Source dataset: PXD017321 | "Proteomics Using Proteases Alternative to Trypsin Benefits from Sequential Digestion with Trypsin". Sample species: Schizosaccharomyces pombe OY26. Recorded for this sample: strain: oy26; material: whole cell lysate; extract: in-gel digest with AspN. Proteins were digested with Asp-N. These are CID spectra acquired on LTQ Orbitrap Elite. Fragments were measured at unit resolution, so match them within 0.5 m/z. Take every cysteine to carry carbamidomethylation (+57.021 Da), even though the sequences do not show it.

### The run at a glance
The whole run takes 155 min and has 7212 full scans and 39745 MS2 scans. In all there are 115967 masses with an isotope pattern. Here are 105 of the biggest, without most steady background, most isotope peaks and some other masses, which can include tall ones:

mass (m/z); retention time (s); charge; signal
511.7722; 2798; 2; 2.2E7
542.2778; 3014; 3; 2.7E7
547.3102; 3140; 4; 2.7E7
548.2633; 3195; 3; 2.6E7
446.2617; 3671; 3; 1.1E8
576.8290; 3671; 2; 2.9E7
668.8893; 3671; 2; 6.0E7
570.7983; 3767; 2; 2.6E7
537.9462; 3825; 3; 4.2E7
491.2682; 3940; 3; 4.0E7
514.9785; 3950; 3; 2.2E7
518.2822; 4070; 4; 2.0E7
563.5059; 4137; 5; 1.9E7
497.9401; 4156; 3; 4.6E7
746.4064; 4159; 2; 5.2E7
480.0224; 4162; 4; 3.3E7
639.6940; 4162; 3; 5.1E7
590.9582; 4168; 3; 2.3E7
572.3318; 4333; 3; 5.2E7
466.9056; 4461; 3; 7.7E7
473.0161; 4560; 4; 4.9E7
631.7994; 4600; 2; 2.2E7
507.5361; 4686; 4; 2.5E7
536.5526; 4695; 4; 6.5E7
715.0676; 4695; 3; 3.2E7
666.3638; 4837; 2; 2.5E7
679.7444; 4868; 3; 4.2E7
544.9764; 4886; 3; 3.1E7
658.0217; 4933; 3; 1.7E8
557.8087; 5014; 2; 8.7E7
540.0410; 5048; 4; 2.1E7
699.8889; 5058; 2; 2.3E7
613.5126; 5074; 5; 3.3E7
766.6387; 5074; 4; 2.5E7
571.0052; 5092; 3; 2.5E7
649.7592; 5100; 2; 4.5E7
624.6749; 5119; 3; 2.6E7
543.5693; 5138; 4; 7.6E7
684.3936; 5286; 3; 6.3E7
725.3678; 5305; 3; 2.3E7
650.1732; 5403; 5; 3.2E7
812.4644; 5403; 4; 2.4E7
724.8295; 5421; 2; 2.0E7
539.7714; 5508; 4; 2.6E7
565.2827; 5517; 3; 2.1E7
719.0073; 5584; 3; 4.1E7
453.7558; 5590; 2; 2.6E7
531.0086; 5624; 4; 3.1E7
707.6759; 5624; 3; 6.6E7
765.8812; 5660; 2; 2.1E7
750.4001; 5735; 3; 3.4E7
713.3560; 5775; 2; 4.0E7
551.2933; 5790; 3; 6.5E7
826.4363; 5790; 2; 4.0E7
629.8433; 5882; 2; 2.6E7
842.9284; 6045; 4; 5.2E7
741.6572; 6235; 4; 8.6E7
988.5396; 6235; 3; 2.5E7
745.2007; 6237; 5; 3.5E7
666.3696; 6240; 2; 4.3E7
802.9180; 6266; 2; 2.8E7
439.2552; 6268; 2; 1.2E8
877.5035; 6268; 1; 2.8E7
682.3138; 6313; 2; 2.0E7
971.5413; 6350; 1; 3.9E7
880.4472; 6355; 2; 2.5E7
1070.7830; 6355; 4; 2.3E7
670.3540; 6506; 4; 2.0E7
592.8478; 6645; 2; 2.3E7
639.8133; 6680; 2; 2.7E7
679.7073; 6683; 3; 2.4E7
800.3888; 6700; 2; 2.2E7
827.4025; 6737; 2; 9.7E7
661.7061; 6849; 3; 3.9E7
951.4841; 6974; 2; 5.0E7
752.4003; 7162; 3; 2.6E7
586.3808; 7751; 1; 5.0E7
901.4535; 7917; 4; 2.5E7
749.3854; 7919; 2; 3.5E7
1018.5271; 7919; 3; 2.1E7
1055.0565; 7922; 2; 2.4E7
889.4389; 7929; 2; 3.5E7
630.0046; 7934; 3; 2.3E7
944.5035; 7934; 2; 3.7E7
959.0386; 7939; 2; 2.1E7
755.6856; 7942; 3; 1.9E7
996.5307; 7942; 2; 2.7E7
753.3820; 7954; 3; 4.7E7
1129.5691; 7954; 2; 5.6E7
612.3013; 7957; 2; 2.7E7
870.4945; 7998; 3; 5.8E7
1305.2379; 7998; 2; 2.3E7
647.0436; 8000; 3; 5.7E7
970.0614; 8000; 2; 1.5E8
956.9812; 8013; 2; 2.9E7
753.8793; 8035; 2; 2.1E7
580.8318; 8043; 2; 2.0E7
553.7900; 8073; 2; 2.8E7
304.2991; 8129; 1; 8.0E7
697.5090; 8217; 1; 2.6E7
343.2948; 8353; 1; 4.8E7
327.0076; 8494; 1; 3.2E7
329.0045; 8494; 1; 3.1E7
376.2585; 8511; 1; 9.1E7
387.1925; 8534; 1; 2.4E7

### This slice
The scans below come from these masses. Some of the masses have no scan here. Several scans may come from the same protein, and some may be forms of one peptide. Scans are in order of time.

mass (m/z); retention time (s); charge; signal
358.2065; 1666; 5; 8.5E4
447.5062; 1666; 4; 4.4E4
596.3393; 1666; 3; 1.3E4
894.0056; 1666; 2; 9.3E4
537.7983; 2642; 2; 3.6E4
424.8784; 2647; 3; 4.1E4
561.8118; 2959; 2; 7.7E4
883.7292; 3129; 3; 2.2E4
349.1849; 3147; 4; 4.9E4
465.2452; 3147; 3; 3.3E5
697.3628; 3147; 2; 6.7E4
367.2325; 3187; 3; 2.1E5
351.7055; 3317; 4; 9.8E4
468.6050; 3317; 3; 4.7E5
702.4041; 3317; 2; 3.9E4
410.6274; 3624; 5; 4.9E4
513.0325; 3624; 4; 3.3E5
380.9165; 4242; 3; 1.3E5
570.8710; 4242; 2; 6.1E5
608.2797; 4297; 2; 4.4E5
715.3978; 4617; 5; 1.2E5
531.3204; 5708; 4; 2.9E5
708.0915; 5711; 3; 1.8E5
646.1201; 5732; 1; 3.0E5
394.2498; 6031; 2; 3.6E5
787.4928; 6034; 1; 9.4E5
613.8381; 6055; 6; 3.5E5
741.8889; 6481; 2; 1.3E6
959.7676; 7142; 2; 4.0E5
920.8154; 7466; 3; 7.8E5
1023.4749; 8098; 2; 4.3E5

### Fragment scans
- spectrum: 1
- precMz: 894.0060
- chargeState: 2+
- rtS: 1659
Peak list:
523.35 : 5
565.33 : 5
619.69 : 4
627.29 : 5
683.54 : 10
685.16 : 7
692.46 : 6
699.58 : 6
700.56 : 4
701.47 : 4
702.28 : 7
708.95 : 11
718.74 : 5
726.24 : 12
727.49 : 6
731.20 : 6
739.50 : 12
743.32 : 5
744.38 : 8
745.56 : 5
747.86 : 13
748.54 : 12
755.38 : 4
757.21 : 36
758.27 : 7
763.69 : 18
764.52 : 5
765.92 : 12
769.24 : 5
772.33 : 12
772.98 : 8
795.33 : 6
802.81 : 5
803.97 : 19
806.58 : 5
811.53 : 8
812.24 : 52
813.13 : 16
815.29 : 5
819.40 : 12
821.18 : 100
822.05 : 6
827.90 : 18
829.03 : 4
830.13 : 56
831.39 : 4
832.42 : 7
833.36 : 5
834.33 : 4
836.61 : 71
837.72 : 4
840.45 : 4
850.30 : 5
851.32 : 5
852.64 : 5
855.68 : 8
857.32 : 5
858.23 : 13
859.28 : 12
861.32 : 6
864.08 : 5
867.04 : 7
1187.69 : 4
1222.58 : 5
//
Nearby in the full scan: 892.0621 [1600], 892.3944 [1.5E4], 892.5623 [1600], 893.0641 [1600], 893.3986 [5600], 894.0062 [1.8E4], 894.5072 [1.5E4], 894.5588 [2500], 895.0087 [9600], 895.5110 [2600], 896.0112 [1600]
Best match: DRHRSSFKKLQEKK
Match confidence: 98%
Fragment ions: 565.33 = b4 | 627.29 = y5-H2O | 739.50 = b6 | 755.38 = y6-H2O | 757.21 = b12++ | 821.18 = b13++ | 836.61 = y13++ | 1222.58 = y10

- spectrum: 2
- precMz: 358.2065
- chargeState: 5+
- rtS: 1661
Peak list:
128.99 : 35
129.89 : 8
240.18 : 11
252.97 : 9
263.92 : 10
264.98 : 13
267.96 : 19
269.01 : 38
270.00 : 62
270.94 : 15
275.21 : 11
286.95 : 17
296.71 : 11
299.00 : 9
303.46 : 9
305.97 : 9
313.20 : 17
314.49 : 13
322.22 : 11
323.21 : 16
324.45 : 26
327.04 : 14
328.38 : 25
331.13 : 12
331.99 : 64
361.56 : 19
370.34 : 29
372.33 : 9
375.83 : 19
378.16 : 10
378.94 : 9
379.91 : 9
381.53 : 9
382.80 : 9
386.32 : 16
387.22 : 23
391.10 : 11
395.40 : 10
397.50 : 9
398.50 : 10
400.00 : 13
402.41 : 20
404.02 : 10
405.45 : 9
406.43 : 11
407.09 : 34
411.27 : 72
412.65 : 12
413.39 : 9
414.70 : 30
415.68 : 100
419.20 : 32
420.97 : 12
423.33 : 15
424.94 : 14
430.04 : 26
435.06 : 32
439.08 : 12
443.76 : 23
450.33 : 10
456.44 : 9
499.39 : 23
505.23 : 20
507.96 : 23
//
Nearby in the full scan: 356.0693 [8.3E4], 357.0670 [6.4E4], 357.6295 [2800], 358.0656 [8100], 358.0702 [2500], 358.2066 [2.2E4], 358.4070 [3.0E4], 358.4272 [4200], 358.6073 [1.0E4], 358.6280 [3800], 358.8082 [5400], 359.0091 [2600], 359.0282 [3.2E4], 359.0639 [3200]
Best match: DRHRSSFKKLQEKK
Match confidence: 99%
Fragment ions: 275.21 = y2 | 443.76 = b7++ | 507.96 = b8++

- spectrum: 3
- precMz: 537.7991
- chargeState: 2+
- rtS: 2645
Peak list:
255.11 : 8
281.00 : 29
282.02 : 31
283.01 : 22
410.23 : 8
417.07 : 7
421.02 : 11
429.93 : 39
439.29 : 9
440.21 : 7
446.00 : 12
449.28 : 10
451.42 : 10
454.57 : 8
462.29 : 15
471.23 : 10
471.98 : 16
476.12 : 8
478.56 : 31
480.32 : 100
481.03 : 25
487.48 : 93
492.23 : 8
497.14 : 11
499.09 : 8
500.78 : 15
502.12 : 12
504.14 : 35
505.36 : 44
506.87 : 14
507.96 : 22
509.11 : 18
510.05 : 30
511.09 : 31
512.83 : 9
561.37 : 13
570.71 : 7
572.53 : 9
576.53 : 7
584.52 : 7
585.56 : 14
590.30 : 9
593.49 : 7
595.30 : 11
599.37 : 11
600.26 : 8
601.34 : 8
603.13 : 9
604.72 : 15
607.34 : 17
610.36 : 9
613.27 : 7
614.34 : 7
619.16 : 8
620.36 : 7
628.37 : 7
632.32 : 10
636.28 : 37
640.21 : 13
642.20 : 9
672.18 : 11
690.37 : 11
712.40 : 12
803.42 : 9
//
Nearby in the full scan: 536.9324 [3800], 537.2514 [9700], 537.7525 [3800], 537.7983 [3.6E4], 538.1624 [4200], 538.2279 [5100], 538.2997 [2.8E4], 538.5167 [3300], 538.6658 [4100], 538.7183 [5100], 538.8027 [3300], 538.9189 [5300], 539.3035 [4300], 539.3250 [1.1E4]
Best match: DRIEVVSRT
Match confidence: 99%
Fragment ions: 255.11 = b2-NH3 | 462.29 = y4 | 478.56 = b8++ | 480.32 = y8++ | 497.14 = b4-NH3 | 561.37 = y5 | 595.30 = b5-H2O | 613.27 = b5 | 690.37 = y6 | 712.40 = b6 | 803.42 = y7

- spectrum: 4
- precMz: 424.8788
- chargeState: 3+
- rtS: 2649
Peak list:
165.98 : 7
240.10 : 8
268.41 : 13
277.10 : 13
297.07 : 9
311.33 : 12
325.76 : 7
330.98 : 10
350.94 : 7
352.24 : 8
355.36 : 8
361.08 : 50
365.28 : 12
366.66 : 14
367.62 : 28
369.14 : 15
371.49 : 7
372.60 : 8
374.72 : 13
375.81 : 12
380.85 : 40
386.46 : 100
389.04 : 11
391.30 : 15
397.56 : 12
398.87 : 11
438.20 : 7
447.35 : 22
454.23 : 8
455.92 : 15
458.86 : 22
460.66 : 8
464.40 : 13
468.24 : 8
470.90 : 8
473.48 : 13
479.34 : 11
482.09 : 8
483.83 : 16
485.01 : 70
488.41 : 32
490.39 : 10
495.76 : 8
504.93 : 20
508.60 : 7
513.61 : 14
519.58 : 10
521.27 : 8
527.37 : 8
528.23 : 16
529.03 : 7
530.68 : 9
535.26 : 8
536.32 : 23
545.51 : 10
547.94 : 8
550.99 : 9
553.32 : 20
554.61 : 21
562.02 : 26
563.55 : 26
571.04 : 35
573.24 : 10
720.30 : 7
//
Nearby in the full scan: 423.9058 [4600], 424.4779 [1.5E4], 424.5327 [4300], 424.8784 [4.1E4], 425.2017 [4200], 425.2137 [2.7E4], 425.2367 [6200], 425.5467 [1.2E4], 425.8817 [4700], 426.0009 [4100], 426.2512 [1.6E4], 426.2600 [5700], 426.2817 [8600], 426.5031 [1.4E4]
Best match: DGHKDPSLEKF
Match confidence: 99%
Fragment ions: 165.98 = y1 | 277.10 = b5++ or y2-NH3 | 325.76 = b6++ | 361.08 = y6++ | 369.14 = b7++ | 438.20 = b4 | 490.39 = b9++ | 535.26 = b5-H2O | 536.32 = y4 | 550.99 = y9++ | 553.32 = b5 | 554.61 = b10++

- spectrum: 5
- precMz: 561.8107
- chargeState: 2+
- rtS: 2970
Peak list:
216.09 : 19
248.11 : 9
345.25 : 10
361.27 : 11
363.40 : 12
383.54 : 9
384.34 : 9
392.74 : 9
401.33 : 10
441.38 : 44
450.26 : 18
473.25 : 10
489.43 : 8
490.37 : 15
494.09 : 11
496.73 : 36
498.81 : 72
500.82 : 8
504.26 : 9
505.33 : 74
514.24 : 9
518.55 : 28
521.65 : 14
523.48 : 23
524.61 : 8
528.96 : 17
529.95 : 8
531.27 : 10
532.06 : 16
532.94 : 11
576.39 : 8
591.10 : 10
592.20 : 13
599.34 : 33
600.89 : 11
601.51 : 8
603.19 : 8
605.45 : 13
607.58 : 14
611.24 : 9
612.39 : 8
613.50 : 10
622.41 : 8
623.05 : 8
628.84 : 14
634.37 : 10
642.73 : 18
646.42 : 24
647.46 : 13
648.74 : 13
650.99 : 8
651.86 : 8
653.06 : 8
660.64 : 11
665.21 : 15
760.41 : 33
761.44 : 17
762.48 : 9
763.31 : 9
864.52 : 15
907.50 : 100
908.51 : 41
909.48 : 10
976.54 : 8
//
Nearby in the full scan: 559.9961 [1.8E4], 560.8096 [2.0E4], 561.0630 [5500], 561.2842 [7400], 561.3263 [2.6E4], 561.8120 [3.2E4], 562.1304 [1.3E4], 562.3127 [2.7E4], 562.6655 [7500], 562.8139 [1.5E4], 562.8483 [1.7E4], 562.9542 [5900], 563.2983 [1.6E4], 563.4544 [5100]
Best match: SKFNVGEITK
Match confidence: 99%
Fragment ions: 216.09 = b2 | 248.11 = y2 | 345.25 = b3-H2O | 361.27 = y3 | 473.25 = y4-NH3 | 490.37 = y4 | 518.55 = y9++ | 576.39 = b5 | 646.42 = y6 | 647.46 = y6 iso1 | 760.41 = y7 | 761.44 = y7 iso1 | 907.50 = y8 | 908.51 = y8 iso1 | 976.54 = b9

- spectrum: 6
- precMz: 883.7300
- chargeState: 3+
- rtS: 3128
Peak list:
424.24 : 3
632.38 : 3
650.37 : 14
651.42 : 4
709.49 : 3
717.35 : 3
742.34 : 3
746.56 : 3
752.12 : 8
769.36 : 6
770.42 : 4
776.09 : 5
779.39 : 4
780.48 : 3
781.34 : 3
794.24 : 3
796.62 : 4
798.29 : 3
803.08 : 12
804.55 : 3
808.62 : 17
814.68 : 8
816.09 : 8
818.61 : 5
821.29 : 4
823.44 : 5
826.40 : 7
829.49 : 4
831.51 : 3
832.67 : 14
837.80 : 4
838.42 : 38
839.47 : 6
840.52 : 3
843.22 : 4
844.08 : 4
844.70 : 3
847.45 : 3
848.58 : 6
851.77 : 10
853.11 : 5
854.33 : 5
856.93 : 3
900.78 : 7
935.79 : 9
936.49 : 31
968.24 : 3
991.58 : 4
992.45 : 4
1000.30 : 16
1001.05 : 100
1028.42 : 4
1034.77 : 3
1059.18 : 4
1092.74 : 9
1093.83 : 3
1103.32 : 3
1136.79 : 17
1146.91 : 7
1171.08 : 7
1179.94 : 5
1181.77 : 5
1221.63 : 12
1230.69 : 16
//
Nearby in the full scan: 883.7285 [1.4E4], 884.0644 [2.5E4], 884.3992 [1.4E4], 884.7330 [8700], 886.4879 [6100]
Best match: DATASSSSSFSSKREEAAAEPSSSTAT
Match confidence: 90%
Fragment ions: 650.37 = y7 | 651.42 = y7 iso1 | 779.39 = y8 | 794.24 = b9 | 829.49 = b16++ | 838.42 = b26-H2O+++ or b26-NH3+++ | 935.79 = b19++ | 992.45 = y11 | 1000.30 = b20++ or a11 | 1028.42 = b11 | 1059.18 = y21++ | 1092.74 = b22++ | 1181.77 = y24++

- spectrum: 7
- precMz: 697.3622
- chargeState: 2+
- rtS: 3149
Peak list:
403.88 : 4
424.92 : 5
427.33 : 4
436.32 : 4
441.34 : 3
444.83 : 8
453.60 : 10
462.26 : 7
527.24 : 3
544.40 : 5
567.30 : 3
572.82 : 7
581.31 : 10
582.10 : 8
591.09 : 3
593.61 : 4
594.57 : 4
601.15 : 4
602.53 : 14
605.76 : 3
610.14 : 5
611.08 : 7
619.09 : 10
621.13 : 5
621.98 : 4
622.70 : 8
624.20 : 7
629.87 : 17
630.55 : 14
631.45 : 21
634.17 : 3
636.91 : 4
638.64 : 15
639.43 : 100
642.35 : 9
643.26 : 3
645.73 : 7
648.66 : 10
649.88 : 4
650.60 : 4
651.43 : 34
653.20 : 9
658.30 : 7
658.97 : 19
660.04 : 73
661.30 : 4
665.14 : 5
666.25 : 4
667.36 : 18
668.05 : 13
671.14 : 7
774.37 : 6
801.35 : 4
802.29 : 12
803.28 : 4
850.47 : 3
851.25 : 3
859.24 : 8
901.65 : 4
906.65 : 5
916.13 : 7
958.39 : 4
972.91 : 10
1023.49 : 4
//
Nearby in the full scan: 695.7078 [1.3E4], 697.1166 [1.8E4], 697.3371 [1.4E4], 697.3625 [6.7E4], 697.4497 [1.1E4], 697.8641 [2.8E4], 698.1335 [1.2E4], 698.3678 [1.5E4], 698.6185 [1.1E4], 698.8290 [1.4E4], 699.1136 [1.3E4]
Best match: DILESYERRRG
Match confidence: 95%
Fragment ions: 544.40 = y4 | 660.04 = b10++ | 850.47 = b7

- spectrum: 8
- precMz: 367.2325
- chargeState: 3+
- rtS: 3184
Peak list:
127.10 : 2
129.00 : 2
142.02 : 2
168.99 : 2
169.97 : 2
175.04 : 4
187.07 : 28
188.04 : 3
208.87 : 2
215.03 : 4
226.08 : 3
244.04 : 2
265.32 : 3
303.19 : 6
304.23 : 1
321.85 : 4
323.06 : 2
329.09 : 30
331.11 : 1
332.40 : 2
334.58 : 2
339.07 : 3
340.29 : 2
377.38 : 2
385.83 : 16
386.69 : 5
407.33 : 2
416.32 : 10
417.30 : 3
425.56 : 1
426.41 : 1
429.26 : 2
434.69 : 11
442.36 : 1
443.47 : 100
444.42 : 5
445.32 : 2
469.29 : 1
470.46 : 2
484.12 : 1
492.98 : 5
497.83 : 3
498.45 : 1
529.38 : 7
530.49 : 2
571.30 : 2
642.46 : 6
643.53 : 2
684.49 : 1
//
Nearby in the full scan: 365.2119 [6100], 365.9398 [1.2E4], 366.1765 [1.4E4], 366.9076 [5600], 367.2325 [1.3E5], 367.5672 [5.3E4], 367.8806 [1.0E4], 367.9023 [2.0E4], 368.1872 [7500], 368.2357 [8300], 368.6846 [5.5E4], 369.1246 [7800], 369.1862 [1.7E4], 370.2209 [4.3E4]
Best match: DVDKLLLKR
Match confidence: 99%
Fragment ions: 175.04 = y1 | 187.07 = a2 | 265.32 = y4++ | 303.19 = y2 | 321.85 = y5++ | 329.09 = y8+++ | 385.83 = y6++ | 416.32 = y3 | 417.30 = y3 iso1 | 434.69 = y7-NH3++ or y7-H2O++ | 443.47 = y7++ | 492.98 = y8++ | 529.38 = y4 | 530.49 = y4 iso1 | 571.30 = b5 | 642.46 = y5 | 643.53 = y5 iso1

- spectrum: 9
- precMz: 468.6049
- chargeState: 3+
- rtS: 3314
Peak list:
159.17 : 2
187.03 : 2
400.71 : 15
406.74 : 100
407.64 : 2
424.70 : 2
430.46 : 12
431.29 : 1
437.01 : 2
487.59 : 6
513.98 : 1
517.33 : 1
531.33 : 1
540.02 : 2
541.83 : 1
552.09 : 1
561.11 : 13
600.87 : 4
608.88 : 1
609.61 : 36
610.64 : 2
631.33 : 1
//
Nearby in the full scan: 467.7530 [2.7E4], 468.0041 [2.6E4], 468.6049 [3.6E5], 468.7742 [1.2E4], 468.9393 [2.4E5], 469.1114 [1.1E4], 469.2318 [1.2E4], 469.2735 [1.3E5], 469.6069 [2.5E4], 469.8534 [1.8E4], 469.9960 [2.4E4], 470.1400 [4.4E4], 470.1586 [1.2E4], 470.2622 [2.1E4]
Best match: DAPFTKIATGKVR
Match confidence: 90%
Fragment ions: 400.71 = y11-H2O+++ | 406.74 = y11+++ | 430.46 = y12+++ | 487.59 = y9++ | 561.11 = y10++ | 609.61 = y11++

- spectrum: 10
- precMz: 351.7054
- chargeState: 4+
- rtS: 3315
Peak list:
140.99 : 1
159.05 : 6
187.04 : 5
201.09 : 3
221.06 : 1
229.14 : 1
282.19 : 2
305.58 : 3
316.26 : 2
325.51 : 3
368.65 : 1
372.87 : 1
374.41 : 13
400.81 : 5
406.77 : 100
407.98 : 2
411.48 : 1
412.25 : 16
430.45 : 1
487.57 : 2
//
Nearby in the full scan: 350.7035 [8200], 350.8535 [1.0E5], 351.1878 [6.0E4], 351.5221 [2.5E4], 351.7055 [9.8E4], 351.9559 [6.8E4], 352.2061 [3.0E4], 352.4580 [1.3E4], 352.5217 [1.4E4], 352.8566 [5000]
Best match: DAPFTKIATGKVR
Match confidence: 99%
Fragment ions: 159.05 = a2 | 187.04 = b2 | 325.51 = y9+++ | 374.41 = y10+++ | 406.77 = y11+++ | 487.57 = y9++

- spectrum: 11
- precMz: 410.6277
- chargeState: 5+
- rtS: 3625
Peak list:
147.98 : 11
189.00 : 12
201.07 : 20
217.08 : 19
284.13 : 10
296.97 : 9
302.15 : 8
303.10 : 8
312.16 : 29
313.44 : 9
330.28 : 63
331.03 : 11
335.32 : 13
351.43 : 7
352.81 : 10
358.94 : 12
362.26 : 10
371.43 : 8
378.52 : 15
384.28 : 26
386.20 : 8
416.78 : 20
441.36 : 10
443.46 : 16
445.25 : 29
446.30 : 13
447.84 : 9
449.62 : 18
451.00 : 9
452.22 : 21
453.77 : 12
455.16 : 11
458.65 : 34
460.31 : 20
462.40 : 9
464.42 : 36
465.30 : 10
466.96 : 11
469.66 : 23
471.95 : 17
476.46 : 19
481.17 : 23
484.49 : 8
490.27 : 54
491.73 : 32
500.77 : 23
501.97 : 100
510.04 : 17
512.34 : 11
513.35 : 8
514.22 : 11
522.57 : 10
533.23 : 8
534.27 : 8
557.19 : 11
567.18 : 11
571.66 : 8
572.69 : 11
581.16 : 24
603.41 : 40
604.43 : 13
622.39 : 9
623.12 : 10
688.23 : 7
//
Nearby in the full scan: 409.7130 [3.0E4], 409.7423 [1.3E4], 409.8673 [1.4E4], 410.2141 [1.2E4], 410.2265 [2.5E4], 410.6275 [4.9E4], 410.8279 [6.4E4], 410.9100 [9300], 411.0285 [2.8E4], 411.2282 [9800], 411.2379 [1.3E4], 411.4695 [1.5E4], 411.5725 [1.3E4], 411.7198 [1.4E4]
Best match: DAGRRFKSLETEAKKLAE
Match confidence: 90%
Fragment ions: 147.98 = y1 | 330.28 = y6++ | 460.31 = y4 | 464.42 = b12+++ | 510.04 = y9++ | 581.16 = b10++

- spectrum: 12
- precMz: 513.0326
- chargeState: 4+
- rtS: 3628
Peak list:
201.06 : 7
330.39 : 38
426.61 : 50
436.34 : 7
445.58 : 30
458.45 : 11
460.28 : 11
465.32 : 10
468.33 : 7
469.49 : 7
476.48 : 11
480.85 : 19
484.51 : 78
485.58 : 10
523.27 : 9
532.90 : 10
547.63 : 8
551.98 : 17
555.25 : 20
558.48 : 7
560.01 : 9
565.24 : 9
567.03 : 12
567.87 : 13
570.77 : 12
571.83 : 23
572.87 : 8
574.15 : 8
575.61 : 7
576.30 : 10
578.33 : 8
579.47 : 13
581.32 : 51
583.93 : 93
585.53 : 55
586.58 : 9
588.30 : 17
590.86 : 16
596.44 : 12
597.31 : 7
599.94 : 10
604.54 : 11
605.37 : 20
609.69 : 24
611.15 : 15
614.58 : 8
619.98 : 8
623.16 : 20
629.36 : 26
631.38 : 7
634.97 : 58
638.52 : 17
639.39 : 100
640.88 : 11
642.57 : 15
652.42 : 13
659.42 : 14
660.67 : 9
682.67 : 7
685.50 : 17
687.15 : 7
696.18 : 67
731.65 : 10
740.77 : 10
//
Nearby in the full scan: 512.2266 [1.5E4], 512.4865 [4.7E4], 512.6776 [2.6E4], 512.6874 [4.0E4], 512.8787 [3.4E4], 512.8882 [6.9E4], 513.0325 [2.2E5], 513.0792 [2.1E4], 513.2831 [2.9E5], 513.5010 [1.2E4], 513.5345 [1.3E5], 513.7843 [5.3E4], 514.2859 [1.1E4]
Best match: DAGRRFKSLETEAKKLAE
Match confidence: 99%
Fragment ions: 330.39 = y6++ | 460.28 = y4 | 588.30 = y5 | 631.38 = b11++ | 634.97 = b17+++ | 659.42 = y6 | 696.18 = b12++ | 731.65 = b13++

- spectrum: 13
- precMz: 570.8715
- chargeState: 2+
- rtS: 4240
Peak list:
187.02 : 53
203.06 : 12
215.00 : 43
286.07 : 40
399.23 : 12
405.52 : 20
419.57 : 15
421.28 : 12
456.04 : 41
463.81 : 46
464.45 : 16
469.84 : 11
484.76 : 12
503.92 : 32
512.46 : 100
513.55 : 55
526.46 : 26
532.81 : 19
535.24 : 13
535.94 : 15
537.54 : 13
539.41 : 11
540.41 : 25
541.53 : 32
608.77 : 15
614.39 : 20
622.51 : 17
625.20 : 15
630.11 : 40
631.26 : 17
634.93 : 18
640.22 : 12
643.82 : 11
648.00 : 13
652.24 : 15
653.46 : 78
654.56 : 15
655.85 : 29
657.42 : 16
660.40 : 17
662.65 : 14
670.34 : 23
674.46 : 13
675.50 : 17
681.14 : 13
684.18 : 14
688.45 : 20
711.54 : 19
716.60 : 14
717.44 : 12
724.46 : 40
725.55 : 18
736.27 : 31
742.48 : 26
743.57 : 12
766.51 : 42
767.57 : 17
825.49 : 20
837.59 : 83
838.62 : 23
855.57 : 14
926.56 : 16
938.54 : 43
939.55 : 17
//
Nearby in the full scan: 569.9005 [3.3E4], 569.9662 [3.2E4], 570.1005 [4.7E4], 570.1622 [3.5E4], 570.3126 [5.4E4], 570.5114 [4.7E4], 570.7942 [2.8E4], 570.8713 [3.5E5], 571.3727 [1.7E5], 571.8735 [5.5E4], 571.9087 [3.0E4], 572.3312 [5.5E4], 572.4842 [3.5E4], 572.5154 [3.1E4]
Best match: DVALKKGIIIA
Match confidence: 99%
Fragment ions: 187.02 = a2 | 203.06 = y2 | 215.00 = b2 | 286.07 = b3 | 399.23 = b4 | 463.81 = y9++ | 614.39 = y6 | 742.48 = y7 | 743.57 = y7 iso1 | 825.49 = b8 | 855.57 = y8 | 926.56 = y9 | 938.54 = b9 | 939.55 = b9 iso1

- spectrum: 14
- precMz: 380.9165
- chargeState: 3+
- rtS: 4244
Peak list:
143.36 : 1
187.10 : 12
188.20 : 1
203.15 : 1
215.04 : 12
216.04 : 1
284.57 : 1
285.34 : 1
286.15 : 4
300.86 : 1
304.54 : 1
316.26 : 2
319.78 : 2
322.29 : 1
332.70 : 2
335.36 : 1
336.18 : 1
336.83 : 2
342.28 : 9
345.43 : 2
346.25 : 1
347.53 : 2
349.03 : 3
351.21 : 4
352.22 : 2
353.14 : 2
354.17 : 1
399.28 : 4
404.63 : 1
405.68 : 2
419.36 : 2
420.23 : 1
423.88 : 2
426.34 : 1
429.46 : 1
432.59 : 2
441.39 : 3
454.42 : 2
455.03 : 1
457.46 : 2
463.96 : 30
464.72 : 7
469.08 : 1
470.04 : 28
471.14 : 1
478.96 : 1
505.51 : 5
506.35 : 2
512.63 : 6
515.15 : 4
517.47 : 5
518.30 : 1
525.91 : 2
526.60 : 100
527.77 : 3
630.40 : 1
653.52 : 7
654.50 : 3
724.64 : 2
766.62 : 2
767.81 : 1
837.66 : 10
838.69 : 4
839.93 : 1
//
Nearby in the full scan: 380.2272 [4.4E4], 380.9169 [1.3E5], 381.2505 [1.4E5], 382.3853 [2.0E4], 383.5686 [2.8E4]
Same neutral mass as scan 13, in a different charge state and at about the same time. Shared peaks include that scan's b2, b3, b4 and y9++.
Best match: DVALKKGIIIA
Match confidence: 99%
Fragment ions: 187.10 = a2 | 215.04 = b2 | 286.15 = b3 | 399.28 = b4 | 463.96 = y9++ | 470.04 = b9++ | 517.47 = b10-H2O++ | 526.60 = b10++

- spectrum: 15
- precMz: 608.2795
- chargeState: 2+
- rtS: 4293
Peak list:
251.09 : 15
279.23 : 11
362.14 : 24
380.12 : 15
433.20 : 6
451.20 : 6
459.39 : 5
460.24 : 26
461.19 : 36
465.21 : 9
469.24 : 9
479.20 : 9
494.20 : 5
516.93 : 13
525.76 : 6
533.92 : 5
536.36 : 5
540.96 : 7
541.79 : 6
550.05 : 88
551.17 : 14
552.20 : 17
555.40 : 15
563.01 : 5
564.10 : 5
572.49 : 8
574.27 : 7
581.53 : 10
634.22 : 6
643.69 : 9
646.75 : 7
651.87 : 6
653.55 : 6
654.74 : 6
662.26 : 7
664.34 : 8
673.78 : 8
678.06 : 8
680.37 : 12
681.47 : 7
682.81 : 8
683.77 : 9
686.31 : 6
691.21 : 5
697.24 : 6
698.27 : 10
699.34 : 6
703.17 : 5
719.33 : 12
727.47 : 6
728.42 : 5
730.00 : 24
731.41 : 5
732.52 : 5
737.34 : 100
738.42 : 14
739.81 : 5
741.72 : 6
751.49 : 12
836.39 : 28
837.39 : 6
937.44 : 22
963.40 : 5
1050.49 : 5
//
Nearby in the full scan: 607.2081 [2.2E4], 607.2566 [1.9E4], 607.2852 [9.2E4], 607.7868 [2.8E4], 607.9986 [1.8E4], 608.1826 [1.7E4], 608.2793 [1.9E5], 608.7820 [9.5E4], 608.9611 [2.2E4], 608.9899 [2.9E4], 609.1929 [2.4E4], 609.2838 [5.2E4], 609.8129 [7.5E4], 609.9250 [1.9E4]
Best match: DYTVGKSPDSF
Match confidence: 99%
Fragment ions: 251.09 = a2 | 279.23 = b2 | 362.14 = b3-H2O | 380.12 = b3 | 451.20 = a4 | 460.24 = y9-H2O++ | 461.19 = b4-H2O | 465.21 = y4 | 469.24 = y9++ | 479.20 = b4 | 536.36 = b5 | 552.20 = y5 | 662.26 = y6-H2O | 664.34 = b6 | 680.37 = y6 | 719.33 = y7-H2O | 737.34 = y7 | 738.42 = y7 iso1 | 751.49 = b7 | 836.39 = y8 | 837.39 = y8 iso1 | 937.44 = y9 | 963.40 = b9 | 1050.49 = b10

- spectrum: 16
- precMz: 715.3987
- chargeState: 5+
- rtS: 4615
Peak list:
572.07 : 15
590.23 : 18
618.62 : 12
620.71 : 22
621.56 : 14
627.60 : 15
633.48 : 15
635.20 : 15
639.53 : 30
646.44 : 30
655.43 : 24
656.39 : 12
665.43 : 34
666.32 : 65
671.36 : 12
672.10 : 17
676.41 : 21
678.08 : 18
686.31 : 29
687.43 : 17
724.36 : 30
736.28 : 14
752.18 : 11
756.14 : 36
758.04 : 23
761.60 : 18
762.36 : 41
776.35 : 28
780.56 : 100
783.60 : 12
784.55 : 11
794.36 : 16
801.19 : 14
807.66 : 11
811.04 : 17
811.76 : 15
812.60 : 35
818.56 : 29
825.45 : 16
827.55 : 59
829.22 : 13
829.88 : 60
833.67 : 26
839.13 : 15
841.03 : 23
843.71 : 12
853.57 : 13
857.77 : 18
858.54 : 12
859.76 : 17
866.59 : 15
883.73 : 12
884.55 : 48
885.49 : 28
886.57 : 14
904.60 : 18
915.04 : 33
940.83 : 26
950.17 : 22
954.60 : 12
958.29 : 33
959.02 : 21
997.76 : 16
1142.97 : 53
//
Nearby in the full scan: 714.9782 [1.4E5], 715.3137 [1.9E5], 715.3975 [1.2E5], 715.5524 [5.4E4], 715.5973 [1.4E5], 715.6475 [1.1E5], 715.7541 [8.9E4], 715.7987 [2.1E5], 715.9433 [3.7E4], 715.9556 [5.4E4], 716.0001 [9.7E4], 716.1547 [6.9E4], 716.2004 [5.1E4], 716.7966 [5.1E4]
Best match: DVLKPHVQTHLITSRWEELPPVITKHEELK
Match confidence: 90%
Fragment ions: 655.43 = y5 | 656.39 = y5 iso1 | 724.36 = b18+++ | 783.60 = y6 | 884.55 = y7 | 885.49 = y7 iso1 | 997.76 = y8 | 1142.97 = b29+++

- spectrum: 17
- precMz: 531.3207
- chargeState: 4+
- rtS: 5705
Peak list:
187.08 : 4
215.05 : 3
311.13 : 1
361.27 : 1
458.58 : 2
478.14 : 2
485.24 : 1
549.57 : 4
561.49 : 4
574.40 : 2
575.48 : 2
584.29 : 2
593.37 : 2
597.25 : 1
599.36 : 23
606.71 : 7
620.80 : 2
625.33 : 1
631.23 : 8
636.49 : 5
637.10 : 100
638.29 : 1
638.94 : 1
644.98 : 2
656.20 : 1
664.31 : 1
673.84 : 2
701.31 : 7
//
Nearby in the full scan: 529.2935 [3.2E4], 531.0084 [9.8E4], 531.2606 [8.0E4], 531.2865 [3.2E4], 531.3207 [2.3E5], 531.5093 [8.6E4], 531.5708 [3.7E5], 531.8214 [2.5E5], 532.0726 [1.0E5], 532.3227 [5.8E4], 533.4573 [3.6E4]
Best match: DVINTRIVNPTGELLKIVK
Match confidence: 90%
Fragment ions: 187.08 = a2 | 215.05 = b2 | 549.57 = y10++ | 599.36 = y16+++ | 606.71 = y11++ | 637.10 = y17+++

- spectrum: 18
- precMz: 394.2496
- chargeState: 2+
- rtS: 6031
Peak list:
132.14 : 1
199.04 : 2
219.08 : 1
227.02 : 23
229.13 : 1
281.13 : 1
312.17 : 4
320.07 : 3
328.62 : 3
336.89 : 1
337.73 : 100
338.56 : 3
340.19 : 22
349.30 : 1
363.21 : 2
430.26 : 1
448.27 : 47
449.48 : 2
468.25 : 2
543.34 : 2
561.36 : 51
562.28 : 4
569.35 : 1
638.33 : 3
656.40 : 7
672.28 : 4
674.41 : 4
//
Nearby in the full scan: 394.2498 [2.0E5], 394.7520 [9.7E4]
Best match: [Acetyl]-ALLKTSL
Match confidence: 95%
Fragment ions: 219.08 = y2 | 227.02 = b2 | 312.17 = a3 | 320.07 = y3 | 337.73 = y6++ | 340.19 = b3 | 430.26 = y4-H2O | 448.27 = y4 | 468.25 = b4 | 543.34 = y5-H2O | 561.36 = y5 | 562.28 = y5 iso1 | 569.35 = b5 | 638.33 = b6-H2O | 674.41 = y6

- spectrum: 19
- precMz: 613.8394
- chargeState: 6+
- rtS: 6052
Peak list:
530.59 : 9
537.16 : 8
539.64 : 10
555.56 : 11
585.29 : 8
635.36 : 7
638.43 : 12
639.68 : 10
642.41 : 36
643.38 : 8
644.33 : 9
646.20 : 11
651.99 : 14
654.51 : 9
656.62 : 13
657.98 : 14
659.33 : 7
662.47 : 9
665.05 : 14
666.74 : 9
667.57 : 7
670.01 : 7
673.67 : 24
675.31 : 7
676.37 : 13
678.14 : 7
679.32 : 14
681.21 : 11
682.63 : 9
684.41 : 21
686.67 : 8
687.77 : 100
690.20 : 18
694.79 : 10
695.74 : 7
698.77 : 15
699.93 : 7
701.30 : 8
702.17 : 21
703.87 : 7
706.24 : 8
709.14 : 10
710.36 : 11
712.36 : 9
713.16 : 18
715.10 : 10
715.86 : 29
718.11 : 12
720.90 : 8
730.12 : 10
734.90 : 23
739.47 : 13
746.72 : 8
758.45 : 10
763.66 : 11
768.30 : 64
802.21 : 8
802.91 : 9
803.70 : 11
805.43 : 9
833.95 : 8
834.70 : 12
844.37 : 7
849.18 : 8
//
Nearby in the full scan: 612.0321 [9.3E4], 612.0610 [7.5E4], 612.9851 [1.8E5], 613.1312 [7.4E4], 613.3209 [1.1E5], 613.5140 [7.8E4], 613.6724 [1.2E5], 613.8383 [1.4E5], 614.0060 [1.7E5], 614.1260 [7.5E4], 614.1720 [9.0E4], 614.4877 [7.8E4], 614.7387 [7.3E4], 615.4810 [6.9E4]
Best match: DENIHPDEVSKIVGPELAKQVAETSVKLYKIAR at M+1
Match confidence: 80%
Fragment ions: 706.24 = b6

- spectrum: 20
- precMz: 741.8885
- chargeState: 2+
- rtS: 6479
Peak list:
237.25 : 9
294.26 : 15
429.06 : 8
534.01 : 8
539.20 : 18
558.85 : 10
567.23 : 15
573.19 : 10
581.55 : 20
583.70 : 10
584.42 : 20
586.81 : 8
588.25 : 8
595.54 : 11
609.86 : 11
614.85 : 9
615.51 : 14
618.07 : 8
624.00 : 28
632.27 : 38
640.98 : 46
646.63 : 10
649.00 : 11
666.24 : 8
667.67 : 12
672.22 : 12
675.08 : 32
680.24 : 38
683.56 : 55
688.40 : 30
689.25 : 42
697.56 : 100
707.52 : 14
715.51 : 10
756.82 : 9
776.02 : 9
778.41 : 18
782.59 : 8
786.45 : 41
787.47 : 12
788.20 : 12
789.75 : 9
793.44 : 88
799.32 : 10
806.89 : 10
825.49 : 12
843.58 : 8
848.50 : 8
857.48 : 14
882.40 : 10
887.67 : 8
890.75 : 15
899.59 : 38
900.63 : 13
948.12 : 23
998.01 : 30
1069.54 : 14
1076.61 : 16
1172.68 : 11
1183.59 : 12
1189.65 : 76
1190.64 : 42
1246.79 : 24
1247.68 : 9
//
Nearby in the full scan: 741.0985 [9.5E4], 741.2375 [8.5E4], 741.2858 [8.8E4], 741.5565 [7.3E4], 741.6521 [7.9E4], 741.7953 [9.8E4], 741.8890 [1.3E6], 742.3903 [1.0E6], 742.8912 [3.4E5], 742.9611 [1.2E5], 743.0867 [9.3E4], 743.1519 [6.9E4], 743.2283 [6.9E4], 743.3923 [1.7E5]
Best match: DAINGLLNHQIGFA
Match confidence: 99%
Fragment ions: 237.25 = y2 | 294.26 = y3 | 584.42 = b6 | 595.54 = b11++ | 649.00 = y12++ | 697.56 = b7 | 786.45 = y7 | 787.47 = y7 iso1 | 793.44 = b8-H2O | 899.59 = y8 | 900.63 = y8 iso1 | 1069.54 = y10 | 1076.61 = b10 | 1172.68 = b11-NH3 | 1183.59 = y11 | 1189.65 = b11 | 1190.64 = b11 iso1 | 1246.79 = b12 | 1247.68 = b12 iso1

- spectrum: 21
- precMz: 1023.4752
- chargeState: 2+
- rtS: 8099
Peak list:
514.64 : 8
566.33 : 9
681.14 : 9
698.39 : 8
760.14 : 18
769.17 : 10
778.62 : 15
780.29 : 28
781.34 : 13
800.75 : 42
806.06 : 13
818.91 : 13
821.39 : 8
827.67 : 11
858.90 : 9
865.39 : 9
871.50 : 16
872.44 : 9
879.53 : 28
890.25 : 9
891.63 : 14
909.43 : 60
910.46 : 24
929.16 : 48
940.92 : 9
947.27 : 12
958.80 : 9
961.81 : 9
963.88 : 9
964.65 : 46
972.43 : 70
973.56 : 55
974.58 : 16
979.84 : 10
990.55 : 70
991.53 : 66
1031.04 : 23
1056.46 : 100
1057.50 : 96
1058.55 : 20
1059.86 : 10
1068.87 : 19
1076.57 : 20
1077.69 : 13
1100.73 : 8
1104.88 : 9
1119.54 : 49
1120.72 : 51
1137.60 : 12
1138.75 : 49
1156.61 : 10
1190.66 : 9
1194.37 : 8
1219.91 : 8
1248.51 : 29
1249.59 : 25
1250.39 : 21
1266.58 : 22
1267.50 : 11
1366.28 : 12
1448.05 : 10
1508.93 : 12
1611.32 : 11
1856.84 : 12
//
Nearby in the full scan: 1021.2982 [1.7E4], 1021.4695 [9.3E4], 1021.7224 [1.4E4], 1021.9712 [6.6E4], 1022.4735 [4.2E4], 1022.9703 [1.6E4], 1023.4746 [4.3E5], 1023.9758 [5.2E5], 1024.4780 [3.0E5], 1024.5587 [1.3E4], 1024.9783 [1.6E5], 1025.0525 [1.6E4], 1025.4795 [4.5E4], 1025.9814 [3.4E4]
Best match: DLYECVEFPDDLLFVAT
Match confidence: 90%
Fragment ions: 681.14 = b5 | 780.29 = b6 | 781.34 = b6 iso1 | 909.43 = b7 | 910.46 = b7 iso1 | 990.55 = y9 | 1056.46 = b8 | 1137.60 = y10 | 1266.58 = y11 | 1267.50 = y11 iso1

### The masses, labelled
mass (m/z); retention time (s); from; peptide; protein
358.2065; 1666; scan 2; DRHRSSFKKLQEKK; hob1
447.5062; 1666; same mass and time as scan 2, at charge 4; DRHRSSFKKLQEKK; hob1
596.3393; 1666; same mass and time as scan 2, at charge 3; DRHRSSFKKLQEKK; hob1
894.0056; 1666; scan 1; DRHRSSFKKLQEKK; hob1
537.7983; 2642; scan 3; DRIEVVSRT; hob1
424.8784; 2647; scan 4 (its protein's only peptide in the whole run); DGHKDPSLEKF; SPCC569.06 (rests on one peptide)
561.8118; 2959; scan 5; SKFNVGEITK; hob1
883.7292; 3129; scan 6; DATASSSSSFSSKREEAAAEPSSSTAT; hob1
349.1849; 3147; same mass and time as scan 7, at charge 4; DILESYERRRG; hob1
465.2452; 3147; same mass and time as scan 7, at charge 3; DILESYERRRG; hob1
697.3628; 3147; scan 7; DILESYERRRG; hob1
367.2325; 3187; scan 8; DVDKLLLKR; hob1
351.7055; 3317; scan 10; DAPFTKIATGKVR; ade7
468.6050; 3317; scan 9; DAPFTKIATGKVR; ade7
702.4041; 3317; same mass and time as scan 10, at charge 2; DAPFTKIATGKVR; ade7
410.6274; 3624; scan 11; DAGRRFKSLETEAKKLAE; hob1
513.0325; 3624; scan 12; DAGRRFKSLETEAKKLAE; hob1
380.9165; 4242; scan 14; DVALKKGIIIA; ade7
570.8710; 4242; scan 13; DVALKKGIIIA; ade7
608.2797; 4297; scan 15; DYTVGKSPDSF; ade7
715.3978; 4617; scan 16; DVLKPHVQTHLITSRWEELPPVITKHEELK; ade7
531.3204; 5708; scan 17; DVINTRIVNPTGELLKIVK; hob1
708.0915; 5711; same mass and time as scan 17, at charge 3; DVINTRIVNPTGELLKIVK; hob1
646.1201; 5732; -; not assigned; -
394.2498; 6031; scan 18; [Acetyl]-ALLKTSL; ade7
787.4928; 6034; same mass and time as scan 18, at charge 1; [Acetyl]-ALLKTSL; ade7
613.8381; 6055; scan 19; DENIHPDEVSKIVGPELAKQVAETSVKLYKIAR at M+1 (uncertain); ade7, if the peptide is right
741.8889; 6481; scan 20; DAINGLLNHQIGFA; hob1
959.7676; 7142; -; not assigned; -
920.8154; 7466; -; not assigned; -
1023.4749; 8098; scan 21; DLYECVEFPDDLLFVAT; ade7

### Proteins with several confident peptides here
- Scans 1, 2, 3, 5, 6, 7, 8, 11, 12, 17 and 20: 9 peptides of Protein hob1 (hob1, O74352). These scans cover residues 19-28, 34-51, 58-71, 122-149, 157-170, 251-261, 293-319 and 432-440 of its 466 residues.
- Scans 9, 10, 13, 14, 15, 16, 18 and 21: 6 peptides of Phosphoribosylaminoimidazole-succinocarboxamide synthase (ade7, Q9UUB4). These scans cover residues 2-38, 68-97, 197-207 and 241-251 of its 299 residues. Scan 19 may belong here too.